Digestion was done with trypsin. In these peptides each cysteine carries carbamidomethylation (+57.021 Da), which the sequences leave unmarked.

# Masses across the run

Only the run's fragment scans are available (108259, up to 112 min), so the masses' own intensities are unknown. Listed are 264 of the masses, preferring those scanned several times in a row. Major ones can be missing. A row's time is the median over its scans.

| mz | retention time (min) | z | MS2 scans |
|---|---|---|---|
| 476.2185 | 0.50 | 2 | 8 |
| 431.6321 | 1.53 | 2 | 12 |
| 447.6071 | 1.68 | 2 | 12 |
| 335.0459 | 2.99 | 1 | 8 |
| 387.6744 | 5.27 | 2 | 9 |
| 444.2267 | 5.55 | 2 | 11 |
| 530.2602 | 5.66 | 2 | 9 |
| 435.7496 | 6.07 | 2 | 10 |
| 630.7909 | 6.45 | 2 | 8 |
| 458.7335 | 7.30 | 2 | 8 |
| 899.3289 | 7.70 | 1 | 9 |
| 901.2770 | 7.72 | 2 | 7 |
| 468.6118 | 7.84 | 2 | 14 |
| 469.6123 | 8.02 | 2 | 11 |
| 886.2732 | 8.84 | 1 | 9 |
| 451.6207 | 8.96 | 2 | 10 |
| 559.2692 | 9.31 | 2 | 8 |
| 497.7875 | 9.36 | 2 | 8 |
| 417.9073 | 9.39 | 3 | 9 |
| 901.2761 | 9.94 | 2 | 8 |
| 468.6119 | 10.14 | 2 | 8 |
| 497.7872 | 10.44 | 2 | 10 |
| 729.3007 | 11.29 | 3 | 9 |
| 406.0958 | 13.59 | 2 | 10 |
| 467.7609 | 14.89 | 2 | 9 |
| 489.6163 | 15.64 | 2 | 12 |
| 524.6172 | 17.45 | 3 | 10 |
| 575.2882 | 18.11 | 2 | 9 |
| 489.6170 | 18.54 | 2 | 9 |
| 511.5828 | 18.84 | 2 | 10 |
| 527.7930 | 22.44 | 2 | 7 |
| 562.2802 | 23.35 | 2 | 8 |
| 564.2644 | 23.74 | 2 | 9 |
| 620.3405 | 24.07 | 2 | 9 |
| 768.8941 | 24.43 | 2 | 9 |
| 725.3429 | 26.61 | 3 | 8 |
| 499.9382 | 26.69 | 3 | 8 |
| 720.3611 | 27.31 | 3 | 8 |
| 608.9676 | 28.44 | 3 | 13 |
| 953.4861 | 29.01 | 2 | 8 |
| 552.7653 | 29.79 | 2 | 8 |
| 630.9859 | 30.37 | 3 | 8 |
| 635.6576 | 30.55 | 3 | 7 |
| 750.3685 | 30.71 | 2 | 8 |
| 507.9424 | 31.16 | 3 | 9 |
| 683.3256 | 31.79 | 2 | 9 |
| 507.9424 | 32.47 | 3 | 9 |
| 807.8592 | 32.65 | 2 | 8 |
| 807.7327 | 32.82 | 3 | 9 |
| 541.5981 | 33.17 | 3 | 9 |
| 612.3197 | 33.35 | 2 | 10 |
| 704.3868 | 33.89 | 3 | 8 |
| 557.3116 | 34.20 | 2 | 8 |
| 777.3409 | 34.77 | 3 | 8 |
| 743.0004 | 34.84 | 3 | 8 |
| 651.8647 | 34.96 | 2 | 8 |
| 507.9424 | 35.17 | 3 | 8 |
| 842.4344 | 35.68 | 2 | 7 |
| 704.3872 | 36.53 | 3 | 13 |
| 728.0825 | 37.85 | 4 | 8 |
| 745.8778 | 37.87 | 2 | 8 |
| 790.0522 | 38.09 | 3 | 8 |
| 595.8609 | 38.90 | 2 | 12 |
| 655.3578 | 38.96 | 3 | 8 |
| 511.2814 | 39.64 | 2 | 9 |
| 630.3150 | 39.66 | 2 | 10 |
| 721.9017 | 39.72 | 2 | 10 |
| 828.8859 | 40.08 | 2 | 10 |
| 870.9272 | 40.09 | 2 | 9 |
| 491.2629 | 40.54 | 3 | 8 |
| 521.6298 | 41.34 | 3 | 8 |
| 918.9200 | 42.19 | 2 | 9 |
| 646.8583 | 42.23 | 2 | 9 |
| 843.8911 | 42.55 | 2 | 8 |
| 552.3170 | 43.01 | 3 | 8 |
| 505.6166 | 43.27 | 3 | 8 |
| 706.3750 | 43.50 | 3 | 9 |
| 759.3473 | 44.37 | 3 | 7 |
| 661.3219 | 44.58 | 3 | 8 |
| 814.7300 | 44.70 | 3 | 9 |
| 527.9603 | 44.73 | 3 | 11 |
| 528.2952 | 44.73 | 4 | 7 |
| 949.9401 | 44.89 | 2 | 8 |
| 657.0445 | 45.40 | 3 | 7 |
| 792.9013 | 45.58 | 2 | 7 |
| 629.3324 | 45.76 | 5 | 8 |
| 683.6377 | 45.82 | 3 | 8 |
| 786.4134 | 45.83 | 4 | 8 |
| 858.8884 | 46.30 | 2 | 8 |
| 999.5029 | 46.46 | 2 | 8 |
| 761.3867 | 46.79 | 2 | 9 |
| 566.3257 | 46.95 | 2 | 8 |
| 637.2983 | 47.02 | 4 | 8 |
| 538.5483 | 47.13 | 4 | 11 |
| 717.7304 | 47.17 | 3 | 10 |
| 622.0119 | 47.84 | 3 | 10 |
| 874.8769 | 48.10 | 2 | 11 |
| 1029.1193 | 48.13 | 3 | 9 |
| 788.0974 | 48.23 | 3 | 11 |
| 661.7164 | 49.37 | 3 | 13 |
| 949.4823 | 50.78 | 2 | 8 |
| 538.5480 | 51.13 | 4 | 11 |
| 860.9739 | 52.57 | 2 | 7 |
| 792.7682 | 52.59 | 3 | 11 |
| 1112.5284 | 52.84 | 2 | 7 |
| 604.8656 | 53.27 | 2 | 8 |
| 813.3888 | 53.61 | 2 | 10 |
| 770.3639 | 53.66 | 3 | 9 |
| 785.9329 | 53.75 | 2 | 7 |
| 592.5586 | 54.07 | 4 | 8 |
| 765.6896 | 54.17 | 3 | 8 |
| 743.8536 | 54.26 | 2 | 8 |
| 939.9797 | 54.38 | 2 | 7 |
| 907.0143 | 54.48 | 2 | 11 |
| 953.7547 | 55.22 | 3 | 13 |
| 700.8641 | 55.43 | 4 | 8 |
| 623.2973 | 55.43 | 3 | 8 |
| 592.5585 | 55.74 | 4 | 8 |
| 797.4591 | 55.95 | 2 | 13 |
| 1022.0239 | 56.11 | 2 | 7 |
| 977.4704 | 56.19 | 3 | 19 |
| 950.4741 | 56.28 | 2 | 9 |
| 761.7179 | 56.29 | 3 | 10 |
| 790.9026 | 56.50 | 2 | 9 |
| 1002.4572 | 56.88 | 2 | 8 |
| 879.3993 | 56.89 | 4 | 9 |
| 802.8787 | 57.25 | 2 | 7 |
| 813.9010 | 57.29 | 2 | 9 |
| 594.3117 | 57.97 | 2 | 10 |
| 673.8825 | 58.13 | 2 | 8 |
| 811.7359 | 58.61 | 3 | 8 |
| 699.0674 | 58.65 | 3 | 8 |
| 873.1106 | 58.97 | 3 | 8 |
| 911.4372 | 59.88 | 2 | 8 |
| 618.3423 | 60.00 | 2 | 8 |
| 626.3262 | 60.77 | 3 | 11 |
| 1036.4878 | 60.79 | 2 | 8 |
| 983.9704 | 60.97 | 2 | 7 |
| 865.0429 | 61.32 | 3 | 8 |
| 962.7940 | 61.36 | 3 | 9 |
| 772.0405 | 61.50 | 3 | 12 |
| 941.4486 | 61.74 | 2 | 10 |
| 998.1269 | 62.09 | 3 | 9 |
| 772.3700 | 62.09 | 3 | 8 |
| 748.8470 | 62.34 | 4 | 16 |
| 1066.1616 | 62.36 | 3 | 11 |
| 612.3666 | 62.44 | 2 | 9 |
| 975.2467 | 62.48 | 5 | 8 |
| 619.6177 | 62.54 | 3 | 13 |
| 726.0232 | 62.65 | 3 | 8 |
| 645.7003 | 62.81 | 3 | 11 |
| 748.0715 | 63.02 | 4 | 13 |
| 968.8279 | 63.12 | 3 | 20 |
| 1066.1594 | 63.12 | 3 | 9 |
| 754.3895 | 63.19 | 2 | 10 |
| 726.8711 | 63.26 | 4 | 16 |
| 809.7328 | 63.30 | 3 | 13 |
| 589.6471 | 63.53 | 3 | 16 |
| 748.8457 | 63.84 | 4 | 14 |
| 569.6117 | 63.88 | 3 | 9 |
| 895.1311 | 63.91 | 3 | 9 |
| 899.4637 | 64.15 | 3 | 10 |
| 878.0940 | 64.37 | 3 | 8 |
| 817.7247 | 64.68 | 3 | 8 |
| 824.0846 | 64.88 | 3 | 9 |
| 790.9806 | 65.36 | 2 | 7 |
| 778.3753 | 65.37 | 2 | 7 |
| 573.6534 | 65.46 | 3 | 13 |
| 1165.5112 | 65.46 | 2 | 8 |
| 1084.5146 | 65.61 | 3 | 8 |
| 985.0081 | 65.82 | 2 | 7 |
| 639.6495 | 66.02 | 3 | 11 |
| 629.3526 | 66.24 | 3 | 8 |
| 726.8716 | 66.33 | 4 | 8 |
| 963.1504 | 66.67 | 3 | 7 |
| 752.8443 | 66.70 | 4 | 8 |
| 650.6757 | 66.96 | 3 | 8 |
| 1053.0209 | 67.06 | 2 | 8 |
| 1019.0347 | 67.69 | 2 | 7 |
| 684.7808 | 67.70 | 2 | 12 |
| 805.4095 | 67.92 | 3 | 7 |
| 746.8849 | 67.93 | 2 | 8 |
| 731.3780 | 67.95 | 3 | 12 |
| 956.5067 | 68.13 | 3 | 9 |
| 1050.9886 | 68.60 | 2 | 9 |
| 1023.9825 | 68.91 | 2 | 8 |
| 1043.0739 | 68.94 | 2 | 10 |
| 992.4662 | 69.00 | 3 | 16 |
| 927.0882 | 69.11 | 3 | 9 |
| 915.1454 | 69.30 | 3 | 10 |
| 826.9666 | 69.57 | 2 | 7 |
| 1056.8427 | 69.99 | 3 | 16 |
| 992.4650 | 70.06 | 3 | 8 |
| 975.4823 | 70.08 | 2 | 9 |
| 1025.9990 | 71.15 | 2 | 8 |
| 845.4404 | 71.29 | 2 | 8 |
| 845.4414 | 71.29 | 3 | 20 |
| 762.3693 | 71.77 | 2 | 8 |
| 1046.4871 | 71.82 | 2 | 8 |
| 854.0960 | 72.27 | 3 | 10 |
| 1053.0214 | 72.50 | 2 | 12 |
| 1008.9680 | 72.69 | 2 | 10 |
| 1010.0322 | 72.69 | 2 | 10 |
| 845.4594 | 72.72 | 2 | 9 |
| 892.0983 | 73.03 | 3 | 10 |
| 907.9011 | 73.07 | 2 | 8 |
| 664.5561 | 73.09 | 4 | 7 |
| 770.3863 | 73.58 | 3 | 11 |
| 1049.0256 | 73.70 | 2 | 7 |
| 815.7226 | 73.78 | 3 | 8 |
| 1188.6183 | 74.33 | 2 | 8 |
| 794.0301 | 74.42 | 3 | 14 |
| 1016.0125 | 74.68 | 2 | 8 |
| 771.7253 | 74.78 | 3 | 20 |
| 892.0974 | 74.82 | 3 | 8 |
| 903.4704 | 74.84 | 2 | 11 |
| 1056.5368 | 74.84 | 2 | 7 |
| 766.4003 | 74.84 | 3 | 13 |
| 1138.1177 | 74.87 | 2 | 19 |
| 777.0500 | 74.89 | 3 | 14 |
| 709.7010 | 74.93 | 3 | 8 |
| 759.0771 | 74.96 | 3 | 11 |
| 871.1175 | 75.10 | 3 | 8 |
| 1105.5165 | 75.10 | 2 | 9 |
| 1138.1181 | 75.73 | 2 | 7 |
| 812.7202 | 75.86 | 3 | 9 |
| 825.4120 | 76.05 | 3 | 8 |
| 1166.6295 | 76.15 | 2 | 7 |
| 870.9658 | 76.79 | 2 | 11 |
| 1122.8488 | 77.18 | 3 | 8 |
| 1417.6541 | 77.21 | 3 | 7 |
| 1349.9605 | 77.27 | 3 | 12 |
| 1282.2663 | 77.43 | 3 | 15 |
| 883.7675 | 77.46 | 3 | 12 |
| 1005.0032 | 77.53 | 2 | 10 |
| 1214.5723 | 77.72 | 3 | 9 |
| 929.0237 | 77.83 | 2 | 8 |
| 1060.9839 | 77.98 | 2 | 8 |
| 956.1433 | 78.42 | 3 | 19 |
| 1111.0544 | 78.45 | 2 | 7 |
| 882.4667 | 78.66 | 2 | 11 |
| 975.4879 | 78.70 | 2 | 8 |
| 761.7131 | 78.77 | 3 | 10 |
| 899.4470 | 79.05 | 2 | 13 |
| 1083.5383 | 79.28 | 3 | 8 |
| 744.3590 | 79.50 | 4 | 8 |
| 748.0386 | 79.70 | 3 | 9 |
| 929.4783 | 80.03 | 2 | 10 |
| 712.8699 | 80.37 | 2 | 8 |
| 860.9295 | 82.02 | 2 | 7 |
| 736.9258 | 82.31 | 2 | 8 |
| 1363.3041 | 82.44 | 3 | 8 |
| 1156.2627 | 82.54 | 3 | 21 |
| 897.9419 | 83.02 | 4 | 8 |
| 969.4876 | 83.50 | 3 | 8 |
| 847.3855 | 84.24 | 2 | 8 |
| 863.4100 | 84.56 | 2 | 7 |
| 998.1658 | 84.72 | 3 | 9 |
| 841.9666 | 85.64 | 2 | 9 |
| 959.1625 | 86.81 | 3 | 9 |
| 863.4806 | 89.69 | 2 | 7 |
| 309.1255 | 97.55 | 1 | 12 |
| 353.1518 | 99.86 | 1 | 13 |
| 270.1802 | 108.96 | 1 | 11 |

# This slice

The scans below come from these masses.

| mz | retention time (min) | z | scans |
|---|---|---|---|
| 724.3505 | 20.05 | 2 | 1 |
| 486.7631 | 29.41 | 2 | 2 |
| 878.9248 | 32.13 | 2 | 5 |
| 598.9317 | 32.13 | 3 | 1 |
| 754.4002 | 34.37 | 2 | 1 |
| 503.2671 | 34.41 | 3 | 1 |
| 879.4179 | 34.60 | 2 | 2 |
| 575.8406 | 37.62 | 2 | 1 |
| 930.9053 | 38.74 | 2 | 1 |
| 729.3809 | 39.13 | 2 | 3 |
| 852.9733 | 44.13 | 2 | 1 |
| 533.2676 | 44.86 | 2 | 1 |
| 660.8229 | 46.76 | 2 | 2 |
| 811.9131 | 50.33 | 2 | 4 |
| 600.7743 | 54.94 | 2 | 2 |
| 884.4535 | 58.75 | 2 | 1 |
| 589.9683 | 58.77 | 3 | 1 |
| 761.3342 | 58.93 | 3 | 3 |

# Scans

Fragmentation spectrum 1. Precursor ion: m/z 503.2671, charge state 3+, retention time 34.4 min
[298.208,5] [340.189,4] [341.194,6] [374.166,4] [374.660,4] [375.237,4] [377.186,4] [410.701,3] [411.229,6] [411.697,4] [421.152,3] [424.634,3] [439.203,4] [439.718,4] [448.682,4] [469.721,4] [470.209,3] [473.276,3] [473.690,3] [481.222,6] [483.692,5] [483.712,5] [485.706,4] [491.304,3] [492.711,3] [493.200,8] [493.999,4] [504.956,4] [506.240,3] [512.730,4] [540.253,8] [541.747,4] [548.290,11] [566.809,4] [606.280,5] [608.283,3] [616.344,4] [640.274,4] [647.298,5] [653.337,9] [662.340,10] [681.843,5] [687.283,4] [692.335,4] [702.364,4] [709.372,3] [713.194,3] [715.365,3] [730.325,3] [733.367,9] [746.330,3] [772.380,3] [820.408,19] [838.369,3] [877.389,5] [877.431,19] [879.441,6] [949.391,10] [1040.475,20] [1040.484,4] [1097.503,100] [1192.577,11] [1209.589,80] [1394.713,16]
Candidate: IAIIGYGSQGHAHAL [0.99]
Fragment annotation: 298.21 b3; 410.70 y8(2+); 411.23 y4; 540.25 y11-H2O(2+); 548.29 y5; 653.34 b13(2+); 662.34 y13(2+); 733.37 y7; 820.41 y8; 877.43 y9; 1040.48 y10; 1097.50 y11; 1192.58 y12-H2O; 1394.71 y14

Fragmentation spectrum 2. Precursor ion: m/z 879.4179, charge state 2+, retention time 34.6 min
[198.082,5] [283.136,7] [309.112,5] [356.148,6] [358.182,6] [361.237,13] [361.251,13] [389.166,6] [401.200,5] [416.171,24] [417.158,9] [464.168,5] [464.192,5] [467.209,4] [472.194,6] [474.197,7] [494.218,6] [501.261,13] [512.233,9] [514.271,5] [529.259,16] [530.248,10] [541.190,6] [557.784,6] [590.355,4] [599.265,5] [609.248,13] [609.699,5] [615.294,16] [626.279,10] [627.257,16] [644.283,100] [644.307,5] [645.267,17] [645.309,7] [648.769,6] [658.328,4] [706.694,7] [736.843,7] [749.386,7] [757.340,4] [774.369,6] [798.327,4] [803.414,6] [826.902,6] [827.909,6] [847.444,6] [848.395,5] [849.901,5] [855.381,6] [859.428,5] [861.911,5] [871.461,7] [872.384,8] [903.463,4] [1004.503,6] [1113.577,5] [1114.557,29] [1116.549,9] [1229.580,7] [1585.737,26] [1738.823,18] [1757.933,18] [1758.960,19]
Candidate: ATNELDPNGPCQ[+0.9840]VITK [0.70]
Fragment annotation: 361.25 y3; 416.17 b4; 512.23 b5-NH3; 529.26 b5; 557.78 y10(2+); 615.29 y11(2+); 626.28 b6-H2O; 627.26 b6-NH3; 644.28 b6; 749.39 y6; 855.38 b8; 903.46 y8; 1114.56 y10; 1229.58 y11; 1585.74 y14

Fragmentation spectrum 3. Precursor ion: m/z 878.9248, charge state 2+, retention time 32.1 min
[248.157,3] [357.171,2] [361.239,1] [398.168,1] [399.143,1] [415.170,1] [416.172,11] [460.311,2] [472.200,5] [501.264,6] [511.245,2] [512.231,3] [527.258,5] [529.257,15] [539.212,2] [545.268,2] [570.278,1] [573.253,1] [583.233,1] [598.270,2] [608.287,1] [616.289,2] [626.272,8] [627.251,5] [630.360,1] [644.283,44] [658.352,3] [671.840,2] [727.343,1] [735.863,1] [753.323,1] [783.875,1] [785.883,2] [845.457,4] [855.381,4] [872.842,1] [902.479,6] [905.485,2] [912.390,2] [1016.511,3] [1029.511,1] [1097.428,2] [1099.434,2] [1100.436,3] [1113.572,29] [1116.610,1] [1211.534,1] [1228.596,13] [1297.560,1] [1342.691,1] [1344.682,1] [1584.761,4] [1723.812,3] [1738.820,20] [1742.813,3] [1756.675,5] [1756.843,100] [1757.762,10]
Candidate: ATNELDPNGPCQVITK [0.99]
Fragment annotation: 248.16 y2; 361.24 y3; 398.17 b4-H2O; 399.14 b4-NH3; 416.17 b4; 460.31 y4; 472.20 int. NELD; 501.26 a5; 511.25 b5-H2O; 512.23 b5-NH3; 529.26 b5; 616.29 a6; 626.27 b6-H2O; 627.25 b6-NH3; 644.28 b6; 727.34 y13-NH3(2+); 735.86 y13(2+); 783.88 y14-H2O(2+); 845.46 y7; 855.38 b8; 902.48 y8; 912.39 b9; 1016.51 y9; 1113.57 y10; 1228.60 y11; 1297.56 b12; 1584.76 y14; 1756.84 parent

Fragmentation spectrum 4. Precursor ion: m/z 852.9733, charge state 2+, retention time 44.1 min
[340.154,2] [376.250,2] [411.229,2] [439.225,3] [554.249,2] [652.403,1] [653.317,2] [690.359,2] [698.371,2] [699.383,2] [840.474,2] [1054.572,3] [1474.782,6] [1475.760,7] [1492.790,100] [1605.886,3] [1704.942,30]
Candidate: VIPNQVDVSTYLTKK [0.99]
Fragment annotation: 376.25 y3; 439.23 int. PNQV; 554.25 int. PNQVD; 652.40 y5; 653.32 int. PNQVDV; 698.37 y12(2+); 840.47 y7; 1054.57 y9; 1474.78 y13-H2O; 1475.76 y13-NH3; 1492.79 y13; 1605.89 y14; 1704.94 parent

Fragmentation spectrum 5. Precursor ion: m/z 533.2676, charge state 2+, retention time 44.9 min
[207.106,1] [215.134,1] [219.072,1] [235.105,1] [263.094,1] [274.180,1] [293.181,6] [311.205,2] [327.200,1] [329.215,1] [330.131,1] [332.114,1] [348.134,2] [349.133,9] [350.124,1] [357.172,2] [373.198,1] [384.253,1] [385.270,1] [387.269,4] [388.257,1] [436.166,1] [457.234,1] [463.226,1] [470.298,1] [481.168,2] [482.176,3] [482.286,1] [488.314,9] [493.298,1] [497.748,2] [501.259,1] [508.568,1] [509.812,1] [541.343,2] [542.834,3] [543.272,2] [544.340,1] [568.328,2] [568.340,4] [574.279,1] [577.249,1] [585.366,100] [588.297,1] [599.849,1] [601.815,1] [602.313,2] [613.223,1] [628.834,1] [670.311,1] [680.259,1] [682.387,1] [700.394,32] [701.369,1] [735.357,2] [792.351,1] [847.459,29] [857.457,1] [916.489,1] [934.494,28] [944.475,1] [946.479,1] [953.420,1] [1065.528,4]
Candidate: MSFDPTLVR [0.99]
Fragment annotation: 235.11 int. SF; 293.18 y5(2+); 348.13 b3-H2O; 387.27 y3; 470.30 y4-H2O; 481.17 b4; 488.31 y4; 568.34 y5-NH3; 585.37 y5; 682.39 y6-H2O; 700.39 y6; 792.35 b7; 847.46 y7; 916.49 y8-H2O; 934.49 y8; 1065.53 parent

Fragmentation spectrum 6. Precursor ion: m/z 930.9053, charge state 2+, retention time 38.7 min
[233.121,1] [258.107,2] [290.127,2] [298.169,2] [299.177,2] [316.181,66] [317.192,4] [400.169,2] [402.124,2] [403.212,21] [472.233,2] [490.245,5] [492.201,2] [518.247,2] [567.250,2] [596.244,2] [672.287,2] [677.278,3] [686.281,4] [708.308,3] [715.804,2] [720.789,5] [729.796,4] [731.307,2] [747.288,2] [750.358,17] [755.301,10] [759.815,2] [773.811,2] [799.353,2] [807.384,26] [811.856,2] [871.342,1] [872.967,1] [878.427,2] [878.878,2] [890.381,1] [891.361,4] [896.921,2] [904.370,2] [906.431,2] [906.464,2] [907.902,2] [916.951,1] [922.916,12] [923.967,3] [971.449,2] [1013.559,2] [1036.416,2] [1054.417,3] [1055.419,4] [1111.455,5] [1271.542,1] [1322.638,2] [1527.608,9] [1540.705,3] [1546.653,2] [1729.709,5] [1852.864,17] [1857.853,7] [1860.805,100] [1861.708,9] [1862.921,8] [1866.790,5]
Candidate: SGCVRDDTYGPYSSPSL [0.90]
Fragment annotation: 298.17 y3-H2O; 316.18 y3; 403.21 y4; 472.23 y5-H2O; 490.25 y5; 596.24 b11-NH3(2+); 677.28 b12-H2O(2+); 686.28 b12(2+); 720.79 b13-H2O(2+); 729.80 b13(2+); 750.36 y7; 807.38 y8; 878.88 y16-NH3(2+); 891.36 b8; 1036.42 b9-H2O; 1054.42 b9; 1055.42 b9+i; 1111.46 b10; 1527.61 b14-H2O; 1729.71 b16

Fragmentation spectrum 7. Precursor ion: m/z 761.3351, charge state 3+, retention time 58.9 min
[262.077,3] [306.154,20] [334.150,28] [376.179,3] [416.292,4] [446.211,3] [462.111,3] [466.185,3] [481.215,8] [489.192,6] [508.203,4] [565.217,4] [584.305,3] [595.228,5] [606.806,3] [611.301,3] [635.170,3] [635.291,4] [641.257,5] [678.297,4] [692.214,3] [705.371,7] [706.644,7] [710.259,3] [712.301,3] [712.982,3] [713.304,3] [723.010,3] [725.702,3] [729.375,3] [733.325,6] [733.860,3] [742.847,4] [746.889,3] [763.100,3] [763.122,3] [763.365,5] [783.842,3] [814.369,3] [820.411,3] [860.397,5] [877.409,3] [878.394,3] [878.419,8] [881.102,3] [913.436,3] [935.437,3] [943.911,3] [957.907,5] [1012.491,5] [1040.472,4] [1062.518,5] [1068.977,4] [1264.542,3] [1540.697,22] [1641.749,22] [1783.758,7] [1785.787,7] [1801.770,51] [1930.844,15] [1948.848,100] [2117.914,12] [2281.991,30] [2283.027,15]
Candidate: FWFCTGSQDLYGDECLRK [0.99]
Fragment annotation: 306.15 a2; 334.15 b2; 416.29 y3; 481.22 b3; 595.23 int. WFCT; 641.26 b4; 705.37 y5; 733.33 y12-H2O(2+); 820.41 y6; 860.40 y7-NH3; 877.41 y7; 1040.47 y8; 1540.70 y13; 1641.75 y14; 1783.76 y15-H2O; 1801.77 y15; 1930.84 y16-H2O; 1948.85 y16; 2117.91 b17-H2O; 2281.99 parent

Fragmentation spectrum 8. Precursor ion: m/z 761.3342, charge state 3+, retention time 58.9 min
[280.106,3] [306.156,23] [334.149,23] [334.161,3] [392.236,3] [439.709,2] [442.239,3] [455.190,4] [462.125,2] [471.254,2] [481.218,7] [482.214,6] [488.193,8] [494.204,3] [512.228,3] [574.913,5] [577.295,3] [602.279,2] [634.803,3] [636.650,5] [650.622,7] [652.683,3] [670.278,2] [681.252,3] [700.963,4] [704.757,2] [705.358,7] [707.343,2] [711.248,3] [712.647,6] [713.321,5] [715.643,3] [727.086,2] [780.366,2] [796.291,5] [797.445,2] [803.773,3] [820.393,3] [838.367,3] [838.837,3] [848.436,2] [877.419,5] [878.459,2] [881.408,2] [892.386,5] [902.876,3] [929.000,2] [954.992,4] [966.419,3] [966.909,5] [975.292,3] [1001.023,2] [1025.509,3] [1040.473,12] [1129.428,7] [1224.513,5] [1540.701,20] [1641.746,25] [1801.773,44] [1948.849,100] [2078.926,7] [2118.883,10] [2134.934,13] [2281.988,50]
Same precursor as scan 7 and at about the same time. Recurring here: that scan's y5, y6, y7, y8, y13, y14, y15 and y16.
Candidate: FWFCTGSQDLYGDECLRK [0.99]
Fragment annotation: 306.16 a2; 334.16 b2; 462.13 int. GDEC; 481.22 b3; 512.23 y8-NH3(2+); 577.30 y9(2+); 634.80 y10(2+); 705.36 y5; 820.39 y6; 877.42 y7; 892.39 y15-H2O(2+); 966.42 y16-NH3(2+); 1040.47 y8; 1129.43 b9; 1224.51 b10-H2O; 1540.70 y13; 1641.75 y14; 1801.77 y15; 1948.85 y16; 2118.88 b17-NH3; 2134.93 y17; 2281.99 parent

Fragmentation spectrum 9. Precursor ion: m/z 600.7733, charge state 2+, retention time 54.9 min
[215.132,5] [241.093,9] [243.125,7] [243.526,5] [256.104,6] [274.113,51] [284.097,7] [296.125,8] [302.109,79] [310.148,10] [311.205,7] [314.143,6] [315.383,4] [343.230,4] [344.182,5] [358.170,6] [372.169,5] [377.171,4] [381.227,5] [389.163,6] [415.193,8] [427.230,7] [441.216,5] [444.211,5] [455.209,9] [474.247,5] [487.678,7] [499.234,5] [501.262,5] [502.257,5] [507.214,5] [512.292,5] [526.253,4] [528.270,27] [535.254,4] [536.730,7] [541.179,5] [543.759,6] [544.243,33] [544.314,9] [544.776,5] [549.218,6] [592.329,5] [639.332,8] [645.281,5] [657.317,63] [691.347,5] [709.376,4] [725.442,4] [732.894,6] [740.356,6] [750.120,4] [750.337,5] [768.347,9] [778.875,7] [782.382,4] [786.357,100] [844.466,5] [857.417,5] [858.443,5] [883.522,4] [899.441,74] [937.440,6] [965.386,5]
Candidate: DWIEETIASH [0.99]
Fragment annotation: 274.11 a2; 284.10 b2-H2O; 302.11 b2; 314.14 y3; 415.19 b3; 427.23 y4; 441.22 y8-H2O(2+); 528.27 y5; 544.24 b4; 657.32 y6; 768.35 y7-H2O; 786.36 y7; 899.44 y8

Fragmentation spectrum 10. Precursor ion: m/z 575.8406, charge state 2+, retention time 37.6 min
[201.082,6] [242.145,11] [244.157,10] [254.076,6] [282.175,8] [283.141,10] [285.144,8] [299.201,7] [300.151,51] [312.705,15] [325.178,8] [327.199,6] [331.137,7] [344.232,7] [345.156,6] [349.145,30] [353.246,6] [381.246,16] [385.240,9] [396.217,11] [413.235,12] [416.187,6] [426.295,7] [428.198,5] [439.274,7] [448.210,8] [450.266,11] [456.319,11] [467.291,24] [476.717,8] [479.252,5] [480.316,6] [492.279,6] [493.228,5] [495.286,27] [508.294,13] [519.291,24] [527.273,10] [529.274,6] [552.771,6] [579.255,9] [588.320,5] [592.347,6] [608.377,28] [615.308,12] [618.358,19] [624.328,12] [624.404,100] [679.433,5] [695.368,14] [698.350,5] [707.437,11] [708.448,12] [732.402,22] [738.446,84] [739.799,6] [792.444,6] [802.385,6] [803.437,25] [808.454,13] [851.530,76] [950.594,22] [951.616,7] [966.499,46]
Candidate: AEVINPAIVPK [0.99]
Fragment annotation: 201.08 b2; 300.15 b3; 312.71 y6(2+); 327.20 int. VIN; 381.25 int. PAIV; 385.24 a4; 413.24 b4; 456.32 y4; 467.29 y9-NH3(2+); 527.27 b5; 624.33 b6; 624.40 y6; 695.37 b7; 738.45 y7; 808.45 b8; 851.53 y8; 950.59 y9
Probably co-isolated: ALYANVMLQK, charge 2, m/z 575.81; its peaks: 519.29 y4; 618.36 y5; 732.40 y6; 803.44 y7; 966.50 y8

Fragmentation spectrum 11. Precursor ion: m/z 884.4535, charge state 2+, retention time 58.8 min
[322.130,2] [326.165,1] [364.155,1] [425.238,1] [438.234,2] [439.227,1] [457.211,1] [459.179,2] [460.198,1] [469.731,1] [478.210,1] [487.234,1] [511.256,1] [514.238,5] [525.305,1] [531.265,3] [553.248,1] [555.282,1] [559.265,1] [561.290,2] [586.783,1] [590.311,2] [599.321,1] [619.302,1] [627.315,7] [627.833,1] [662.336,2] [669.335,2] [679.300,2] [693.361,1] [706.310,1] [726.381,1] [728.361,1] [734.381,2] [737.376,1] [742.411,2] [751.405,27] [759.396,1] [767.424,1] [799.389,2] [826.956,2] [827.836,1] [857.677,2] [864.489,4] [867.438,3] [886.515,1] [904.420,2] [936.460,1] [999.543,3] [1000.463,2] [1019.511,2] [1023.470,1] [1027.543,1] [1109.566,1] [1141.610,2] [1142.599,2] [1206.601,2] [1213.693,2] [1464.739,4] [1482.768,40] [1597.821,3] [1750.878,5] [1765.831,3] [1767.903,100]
Candidate: GLDPMLNYIPEHIQK [0.99]
Fragment annotation: 457.21 int. LDPM; 514.24 b5; 525.31 y4; 599.32 a6; 627.32 b6; 627.83 y10(2+); 693.36 y11(2+); 734.38 y6-NH3; 751.41 y6; 799.39 y13(2+); 864.49 y7; 904.42 b8; 1000.46 b9-NH3; 1027.54 y8; 1141.61 y9; 1464.74 y12-H2O; 1482.77 y12; 1597.82 y13; 1767.90 parent

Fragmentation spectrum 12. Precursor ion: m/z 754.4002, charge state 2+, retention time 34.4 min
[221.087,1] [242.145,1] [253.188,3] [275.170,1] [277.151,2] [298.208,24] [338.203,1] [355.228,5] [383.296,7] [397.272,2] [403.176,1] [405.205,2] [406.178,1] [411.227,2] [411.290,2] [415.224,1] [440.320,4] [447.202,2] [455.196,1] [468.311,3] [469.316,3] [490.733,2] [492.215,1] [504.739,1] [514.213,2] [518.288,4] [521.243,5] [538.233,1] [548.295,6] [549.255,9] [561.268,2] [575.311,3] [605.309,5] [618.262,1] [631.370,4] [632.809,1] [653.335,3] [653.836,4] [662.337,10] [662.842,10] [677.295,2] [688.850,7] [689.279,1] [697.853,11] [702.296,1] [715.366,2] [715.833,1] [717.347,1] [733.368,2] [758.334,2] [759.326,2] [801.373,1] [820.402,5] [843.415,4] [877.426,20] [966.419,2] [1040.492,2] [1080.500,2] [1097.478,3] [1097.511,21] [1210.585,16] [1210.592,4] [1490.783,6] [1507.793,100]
Same neutral mass as scan 1, in a different charge state and at about the same time. Shared peaks include that scan's y4, y5, y7, y8, y9, y10, y11 and y13(2+).
Candidate: IAIIGYGSQGHAHAL [0.99]
Fragment annotation: 298.21 b3; 355.23 int. AIIG; 383.30 a4; 411.23 y4; 411.29 b4; 440.32 a5; 468.31 b5; 548.30 y5; 549.26 y11(2+); 605.31 y6; 631.37 b6; 653.34 b13(2+); 653.84 y13-NH3(2+); 662.34 y13(2+); 662.84 y13(2+)+i; 688.85 b14(2+); 697.85 y14(2+); 733.37 y7; 820.40 y8; 877.43 y9; 1040.49 y10; 1080.50 y11-NH3; 1097.51 y11; 1210.59 y12; 1507.79 parent

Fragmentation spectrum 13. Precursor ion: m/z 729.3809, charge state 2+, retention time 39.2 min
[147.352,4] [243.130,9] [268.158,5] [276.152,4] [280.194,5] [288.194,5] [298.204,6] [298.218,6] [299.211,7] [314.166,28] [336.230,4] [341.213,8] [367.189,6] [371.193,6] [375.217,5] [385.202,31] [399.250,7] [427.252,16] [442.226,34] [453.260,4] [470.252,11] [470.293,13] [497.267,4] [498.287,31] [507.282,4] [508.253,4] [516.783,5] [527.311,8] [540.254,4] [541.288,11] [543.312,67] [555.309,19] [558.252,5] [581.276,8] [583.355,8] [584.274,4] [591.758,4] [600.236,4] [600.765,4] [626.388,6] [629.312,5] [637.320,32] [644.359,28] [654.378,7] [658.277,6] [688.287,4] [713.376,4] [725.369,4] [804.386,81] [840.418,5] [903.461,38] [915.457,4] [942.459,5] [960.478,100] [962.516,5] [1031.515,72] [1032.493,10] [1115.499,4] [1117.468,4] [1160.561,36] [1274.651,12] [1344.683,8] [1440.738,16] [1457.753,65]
Candidate: IALEAGVCTPAVEK [0.99]
Fragment annotation: 276.15 y2; 298.22 b3; 371.19 int. LEAG; 375.22 y3; 427.25 b4; 470.29 a5; 498.29 b5; 543.31 y5; 555.31 b6; 626.39 a7; 637.32 y12(2+); 644.36 y6; 654.38 b7; 804.39 y7; 903.46 y8; 915.46 b9; 942.46 y9-H2O; 960.48 y9; 1031.52 y10; 1160.56 y11; 1344.68 y13; 1457.75 parent

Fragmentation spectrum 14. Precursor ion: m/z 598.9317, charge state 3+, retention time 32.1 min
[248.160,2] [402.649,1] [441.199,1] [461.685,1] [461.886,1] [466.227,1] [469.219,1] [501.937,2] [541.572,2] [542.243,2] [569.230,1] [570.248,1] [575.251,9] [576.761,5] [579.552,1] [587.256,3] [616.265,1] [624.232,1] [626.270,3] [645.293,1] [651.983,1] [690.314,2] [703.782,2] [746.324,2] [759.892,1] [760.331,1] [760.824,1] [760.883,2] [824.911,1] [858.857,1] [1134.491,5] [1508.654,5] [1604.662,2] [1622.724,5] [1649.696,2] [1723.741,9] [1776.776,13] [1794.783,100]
Candidate: ATNELDPNGPCQVITK with a calcium ion in place of two protons (+37.947 Da); the site is not settled [0.40]
Fragment annotation: 248.16 y2; 541.57 y14(3+); 690.31 y12(2+); 746.32 y13-NH3(2+); 1508.65 y13; 1604.66 y14-H2O; 1622.72 y14; 1723.74 y15; 1794.78 parent

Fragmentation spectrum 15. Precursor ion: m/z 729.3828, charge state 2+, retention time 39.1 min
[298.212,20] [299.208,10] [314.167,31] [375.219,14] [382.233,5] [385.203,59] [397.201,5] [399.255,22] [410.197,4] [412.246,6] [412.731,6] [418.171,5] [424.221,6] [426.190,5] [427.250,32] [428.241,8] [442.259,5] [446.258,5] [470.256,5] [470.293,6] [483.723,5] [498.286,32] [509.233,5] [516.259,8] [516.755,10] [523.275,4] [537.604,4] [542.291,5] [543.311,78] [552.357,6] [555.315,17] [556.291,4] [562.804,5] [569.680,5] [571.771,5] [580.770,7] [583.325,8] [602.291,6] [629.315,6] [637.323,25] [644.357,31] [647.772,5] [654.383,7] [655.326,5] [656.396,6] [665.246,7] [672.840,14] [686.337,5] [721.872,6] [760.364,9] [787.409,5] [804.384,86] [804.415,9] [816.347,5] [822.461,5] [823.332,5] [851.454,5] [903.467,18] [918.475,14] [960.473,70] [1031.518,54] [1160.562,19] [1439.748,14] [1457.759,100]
The same precursor as scan 13 and at about the same time. Shared peaks include scan 13's y5, y6, y7, y8, y9, y10, y11 and y12(2+).
Candidate: IALEAGVCTPAVEK [0.99]
Fragment annotation: 298.21 b3; 314.17 int. ALE; 375.22 y3; 385.20 int. ALEA; 399.26 a4; 418.17 int. GVCT; 427.25 b4; 428.24 y4-H2O; 446.26 y4; 470.29 a5; 498.29 b5; 516.26 y10(2+); 543.31 y5; 555.32 b6; 571.77 y11-H2O(2+); 580.77 y11(2+); 637.32 y12(2+); 644.36 y6; 654.38 b7; 672.84 y13(2+); 804.38 y7; 903.47 y8; 960.47 y9; 1031.52 y10; 1160.56 y11; 1457.76 parent

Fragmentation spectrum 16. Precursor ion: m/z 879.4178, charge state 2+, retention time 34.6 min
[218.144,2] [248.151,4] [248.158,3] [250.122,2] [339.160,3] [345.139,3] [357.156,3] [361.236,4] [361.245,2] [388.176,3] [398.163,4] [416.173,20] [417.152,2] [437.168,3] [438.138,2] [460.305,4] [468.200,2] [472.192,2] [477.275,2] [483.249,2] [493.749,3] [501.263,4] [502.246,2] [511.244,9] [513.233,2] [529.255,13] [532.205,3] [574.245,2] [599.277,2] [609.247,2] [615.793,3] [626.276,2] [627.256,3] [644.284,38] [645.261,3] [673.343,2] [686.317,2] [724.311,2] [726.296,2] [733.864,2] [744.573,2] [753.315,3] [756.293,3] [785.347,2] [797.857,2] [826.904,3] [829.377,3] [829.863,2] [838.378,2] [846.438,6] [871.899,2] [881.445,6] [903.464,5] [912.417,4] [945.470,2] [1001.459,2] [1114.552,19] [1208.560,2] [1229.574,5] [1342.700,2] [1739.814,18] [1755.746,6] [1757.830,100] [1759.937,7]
Compared with scan 3, this peptide measures about 0.99 Da heavier. Shared peaks include that scan's b4, b5, b6, y2, y3 and y4. Moved by the same mass: scan 3's y7 to 846.44, y8 to 903.46, y10 to 1114.55, y11 to 1229.57.
Candidate: ATNELDPNGPCQ[+0.9840]VITK [0.95]
Fragment annotation: 248.16 y2; 345.14 int. TNE; 361.25 y3; 398.16 b4-H2O; 416.17 b4; 460.31 y4; 501.26 a5; 511.24 b5-H2O; 529.26 b5; 626.28 b6-H2O; 627.26 b6-NH3; 644.28 b6; 724.31 b7-NH3; 846.44 y7; 903.46 y8; 912.42 b9; 1114.55 y10; 1229.57 y11; 1757.83 parent

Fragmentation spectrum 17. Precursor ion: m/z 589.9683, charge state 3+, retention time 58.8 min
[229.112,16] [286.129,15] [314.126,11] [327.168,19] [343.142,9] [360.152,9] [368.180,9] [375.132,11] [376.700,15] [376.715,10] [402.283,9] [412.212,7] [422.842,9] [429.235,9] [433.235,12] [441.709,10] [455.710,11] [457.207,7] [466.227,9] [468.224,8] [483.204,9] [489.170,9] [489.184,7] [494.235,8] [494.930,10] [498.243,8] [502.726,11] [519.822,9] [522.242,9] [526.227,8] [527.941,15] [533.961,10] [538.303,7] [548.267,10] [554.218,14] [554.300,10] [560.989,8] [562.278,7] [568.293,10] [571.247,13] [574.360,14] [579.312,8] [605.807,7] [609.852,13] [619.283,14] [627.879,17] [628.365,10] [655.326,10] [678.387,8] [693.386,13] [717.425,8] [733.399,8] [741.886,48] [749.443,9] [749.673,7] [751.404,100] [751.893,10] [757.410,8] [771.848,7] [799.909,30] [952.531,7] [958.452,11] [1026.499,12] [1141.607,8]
Candidate: GLDPMLNYIPEHIQK [0.60]
Fragment annotation: 494.93 y12(3+); 733.40 y6-H2O; 741.89 y12(2+); 751.40 y6; 1141.61 y9

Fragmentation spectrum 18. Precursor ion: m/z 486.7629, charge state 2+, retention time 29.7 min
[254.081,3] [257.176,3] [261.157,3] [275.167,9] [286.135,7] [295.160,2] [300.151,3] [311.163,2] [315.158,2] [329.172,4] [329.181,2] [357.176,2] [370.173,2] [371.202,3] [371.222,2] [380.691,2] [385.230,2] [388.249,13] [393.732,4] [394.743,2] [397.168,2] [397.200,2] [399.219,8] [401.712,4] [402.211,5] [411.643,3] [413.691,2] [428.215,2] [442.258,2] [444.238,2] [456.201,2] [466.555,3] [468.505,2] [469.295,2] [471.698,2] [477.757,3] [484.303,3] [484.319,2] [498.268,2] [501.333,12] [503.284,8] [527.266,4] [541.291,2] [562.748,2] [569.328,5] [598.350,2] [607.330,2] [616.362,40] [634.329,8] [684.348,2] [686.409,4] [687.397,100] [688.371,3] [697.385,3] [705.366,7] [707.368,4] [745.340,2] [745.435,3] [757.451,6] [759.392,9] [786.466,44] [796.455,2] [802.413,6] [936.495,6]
Candidate: GEVADLIGAK [0.90]
Fragment annotation: 275.17 y3; 286.14 b3; 300.15 int. EVA; 357.18 b4; 371.22 y4-NH3; 385.23 y8-NH3(2+); 388.25 y4; 393.73 y8(2+); 399.22 int. VADL; 477.76 parent-H2O(2+); 484.32 y5-NH3; 501.33 y5; 598.35 y6-H2O; 616.36 y6; 687.40 y7; 786.47 y8

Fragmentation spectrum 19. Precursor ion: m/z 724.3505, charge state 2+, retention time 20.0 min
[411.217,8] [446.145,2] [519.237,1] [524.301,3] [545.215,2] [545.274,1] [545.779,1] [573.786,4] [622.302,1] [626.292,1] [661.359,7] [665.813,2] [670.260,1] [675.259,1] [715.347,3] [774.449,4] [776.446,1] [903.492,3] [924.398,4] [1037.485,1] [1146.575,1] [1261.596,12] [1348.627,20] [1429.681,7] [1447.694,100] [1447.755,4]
Candidate: VSDGGEELHIYTK [0.99]
Fragment annotation: 411.22 y3; 519.24 b10(2+); 524.30 y4; 545.22 b6; 545.27 y9(2+); 545.78 y9(2+)+i; 573.79 y10(2+); 622.30 y11-H2O(2+); 661.36 y5; 665.81 y12-H2O(2+); 715.35 parent-H2O(2+); 774.45 y6; 903.49 y7; 924.40 b9; 1037.49 b10; 1146.58 y10; 1261.60 y11; 1348.63 y12; 1447.69 parent

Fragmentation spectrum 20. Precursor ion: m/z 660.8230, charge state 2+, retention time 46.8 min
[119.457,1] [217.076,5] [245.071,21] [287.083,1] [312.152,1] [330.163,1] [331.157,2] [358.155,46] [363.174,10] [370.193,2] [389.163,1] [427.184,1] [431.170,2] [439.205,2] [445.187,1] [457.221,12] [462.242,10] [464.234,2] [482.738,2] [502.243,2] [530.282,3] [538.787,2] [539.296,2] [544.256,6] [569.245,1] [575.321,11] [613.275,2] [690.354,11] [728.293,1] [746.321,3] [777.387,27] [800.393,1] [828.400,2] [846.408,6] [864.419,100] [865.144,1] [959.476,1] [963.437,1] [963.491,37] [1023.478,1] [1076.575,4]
Candidate: DEIVSSDIVGMR [0.99]
Fragment annotation: 245.07 b2; 330.16 a3; 358.16 b3; 363.17 y3; 389.16 int. VSSD; 457.22 b4; 462.24 y4; 530.28 y10-NH3(2+); 538.79 y10(2+); 544.26 b5; 575.32 y5; 613.28 b6-H2O; 690.35 y6; 728.29 b7-H2O; 746.32 b7; 777.39 y7; 846.41 y8-H2O; 864.42 y8; 963.49 y9; 1076.58 y10

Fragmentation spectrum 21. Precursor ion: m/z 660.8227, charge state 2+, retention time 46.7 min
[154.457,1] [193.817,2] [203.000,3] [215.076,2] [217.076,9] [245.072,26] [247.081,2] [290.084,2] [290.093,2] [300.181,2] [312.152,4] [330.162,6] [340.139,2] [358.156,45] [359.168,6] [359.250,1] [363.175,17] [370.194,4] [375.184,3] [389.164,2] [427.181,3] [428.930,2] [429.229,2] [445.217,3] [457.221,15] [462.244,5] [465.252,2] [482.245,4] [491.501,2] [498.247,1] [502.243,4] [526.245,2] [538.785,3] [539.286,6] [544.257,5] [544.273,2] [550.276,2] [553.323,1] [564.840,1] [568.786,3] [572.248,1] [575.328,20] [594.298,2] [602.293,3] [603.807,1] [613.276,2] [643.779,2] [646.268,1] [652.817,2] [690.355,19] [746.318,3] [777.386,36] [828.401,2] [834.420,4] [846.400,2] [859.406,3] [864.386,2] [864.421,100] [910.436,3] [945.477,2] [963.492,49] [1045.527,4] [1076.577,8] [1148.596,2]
The same precursor as scan 20 and at about the same time. Shared peaks include that scan's y4, y5, y6, y7, y8, y9, y10 and y10(2+).
Candidate: DEIVSSDIVGMR [0.99]
Fragment annotation: 217.08 a2; 245.07 b2; 290.09 int. SSD; 330.16 a3; 358.16 b3; 363.18 y3; 389.16 int. VSSD; 429.23 a4; 445.22 y4-NH3; 457.22 b4; 462.24 y4; 482.25 y9(2+); 526.25 b5-H2O; 538.79 y10(2+); 544.26 b5; 575.33 y5; 594.30 y11-H2O(2+); 613.28 b6-H2O; 690.36 y6; 746.32 b7; 777.39 y7; 846.40 y8-H2O; 859.41 b8; 864.42 y8; 945.48 y9-H2O; 963.49 y9; 1076.58 y10

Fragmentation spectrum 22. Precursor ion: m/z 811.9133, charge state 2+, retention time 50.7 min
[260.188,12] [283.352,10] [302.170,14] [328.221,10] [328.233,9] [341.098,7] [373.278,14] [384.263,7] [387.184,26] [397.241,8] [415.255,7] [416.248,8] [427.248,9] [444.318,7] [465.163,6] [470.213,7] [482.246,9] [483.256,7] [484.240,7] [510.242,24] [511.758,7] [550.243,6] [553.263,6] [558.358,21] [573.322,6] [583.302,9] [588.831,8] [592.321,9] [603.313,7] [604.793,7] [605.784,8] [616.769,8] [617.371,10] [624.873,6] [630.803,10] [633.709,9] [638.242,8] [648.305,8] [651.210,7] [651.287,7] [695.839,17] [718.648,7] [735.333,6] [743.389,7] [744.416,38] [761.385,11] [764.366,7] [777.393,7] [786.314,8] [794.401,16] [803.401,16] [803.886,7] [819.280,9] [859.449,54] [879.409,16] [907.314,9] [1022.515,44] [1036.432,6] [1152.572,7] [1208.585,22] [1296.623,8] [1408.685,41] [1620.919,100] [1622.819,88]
Candidate: TLLSGEYDGENAIIK [0.99]
Fragment annotation: 328.22 b3; 373.28 y3; 387.18 int. LSGE; 397.24 b4-H2O; 415.26 b4; 444.32 y4; 465.16 int. GEYD; 511.76 y9(2+); 558.36 y5; 583.30 b6-H2O; 604.79 y11(2+); 648.31 y12(2+); 695.84 y13-H2O(2+); 744.42 y7; 761.39 y14(2+); 764.37 b7; 803.40 parent-NH3(2+); 859.45 y8; 879.41 b8; 1022.52 y9; 1208.59 y11; 1408.69 y13; 1622.82 parent

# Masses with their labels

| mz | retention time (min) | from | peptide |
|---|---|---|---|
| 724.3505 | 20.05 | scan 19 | VSDGGEELHIYTK |
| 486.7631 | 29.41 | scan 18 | GEVADLIGAK |
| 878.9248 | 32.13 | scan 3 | ATNELDPNGPCQVITK |
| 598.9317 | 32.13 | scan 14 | ATNELDPNGPCQVITK + a calcium ion in place of two protons (+37.947 Da) (site open) (only a guess) |
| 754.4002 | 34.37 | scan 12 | IAIIGYGSQGHAHAL |
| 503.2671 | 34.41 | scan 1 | IAIIGYGSQGHAHAL |
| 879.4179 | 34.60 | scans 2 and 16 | ATNELDPNGPCQ[+0.9840]VITK |
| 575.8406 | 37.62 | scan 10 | AEVINPAIVPK |
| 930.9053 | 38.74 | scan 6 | SGCVRDDTYGPYSSPSL |
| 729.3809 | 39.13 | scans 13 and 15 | IALEAGVCTPAVEK |
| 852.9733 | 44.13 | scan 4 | VIPNQVDVSTYLTKK |
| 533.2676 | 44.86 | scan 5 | MSFDPTLVR |
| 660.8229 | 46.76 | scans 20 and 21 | DEIVSSDIVGMR |
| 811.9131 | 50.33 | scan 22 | TLLSGEYDGENAIIK |
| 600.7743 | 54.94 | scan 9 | DWIEETIASH |
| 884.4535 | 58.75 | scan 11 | GLDPMLNYIPEHIQK |
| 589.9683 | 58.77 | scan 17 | GLDPMLNYIPEHIQK (uncertain) |
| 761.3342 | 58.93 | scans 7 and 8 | FWFCTGSQDLYGDECLRK |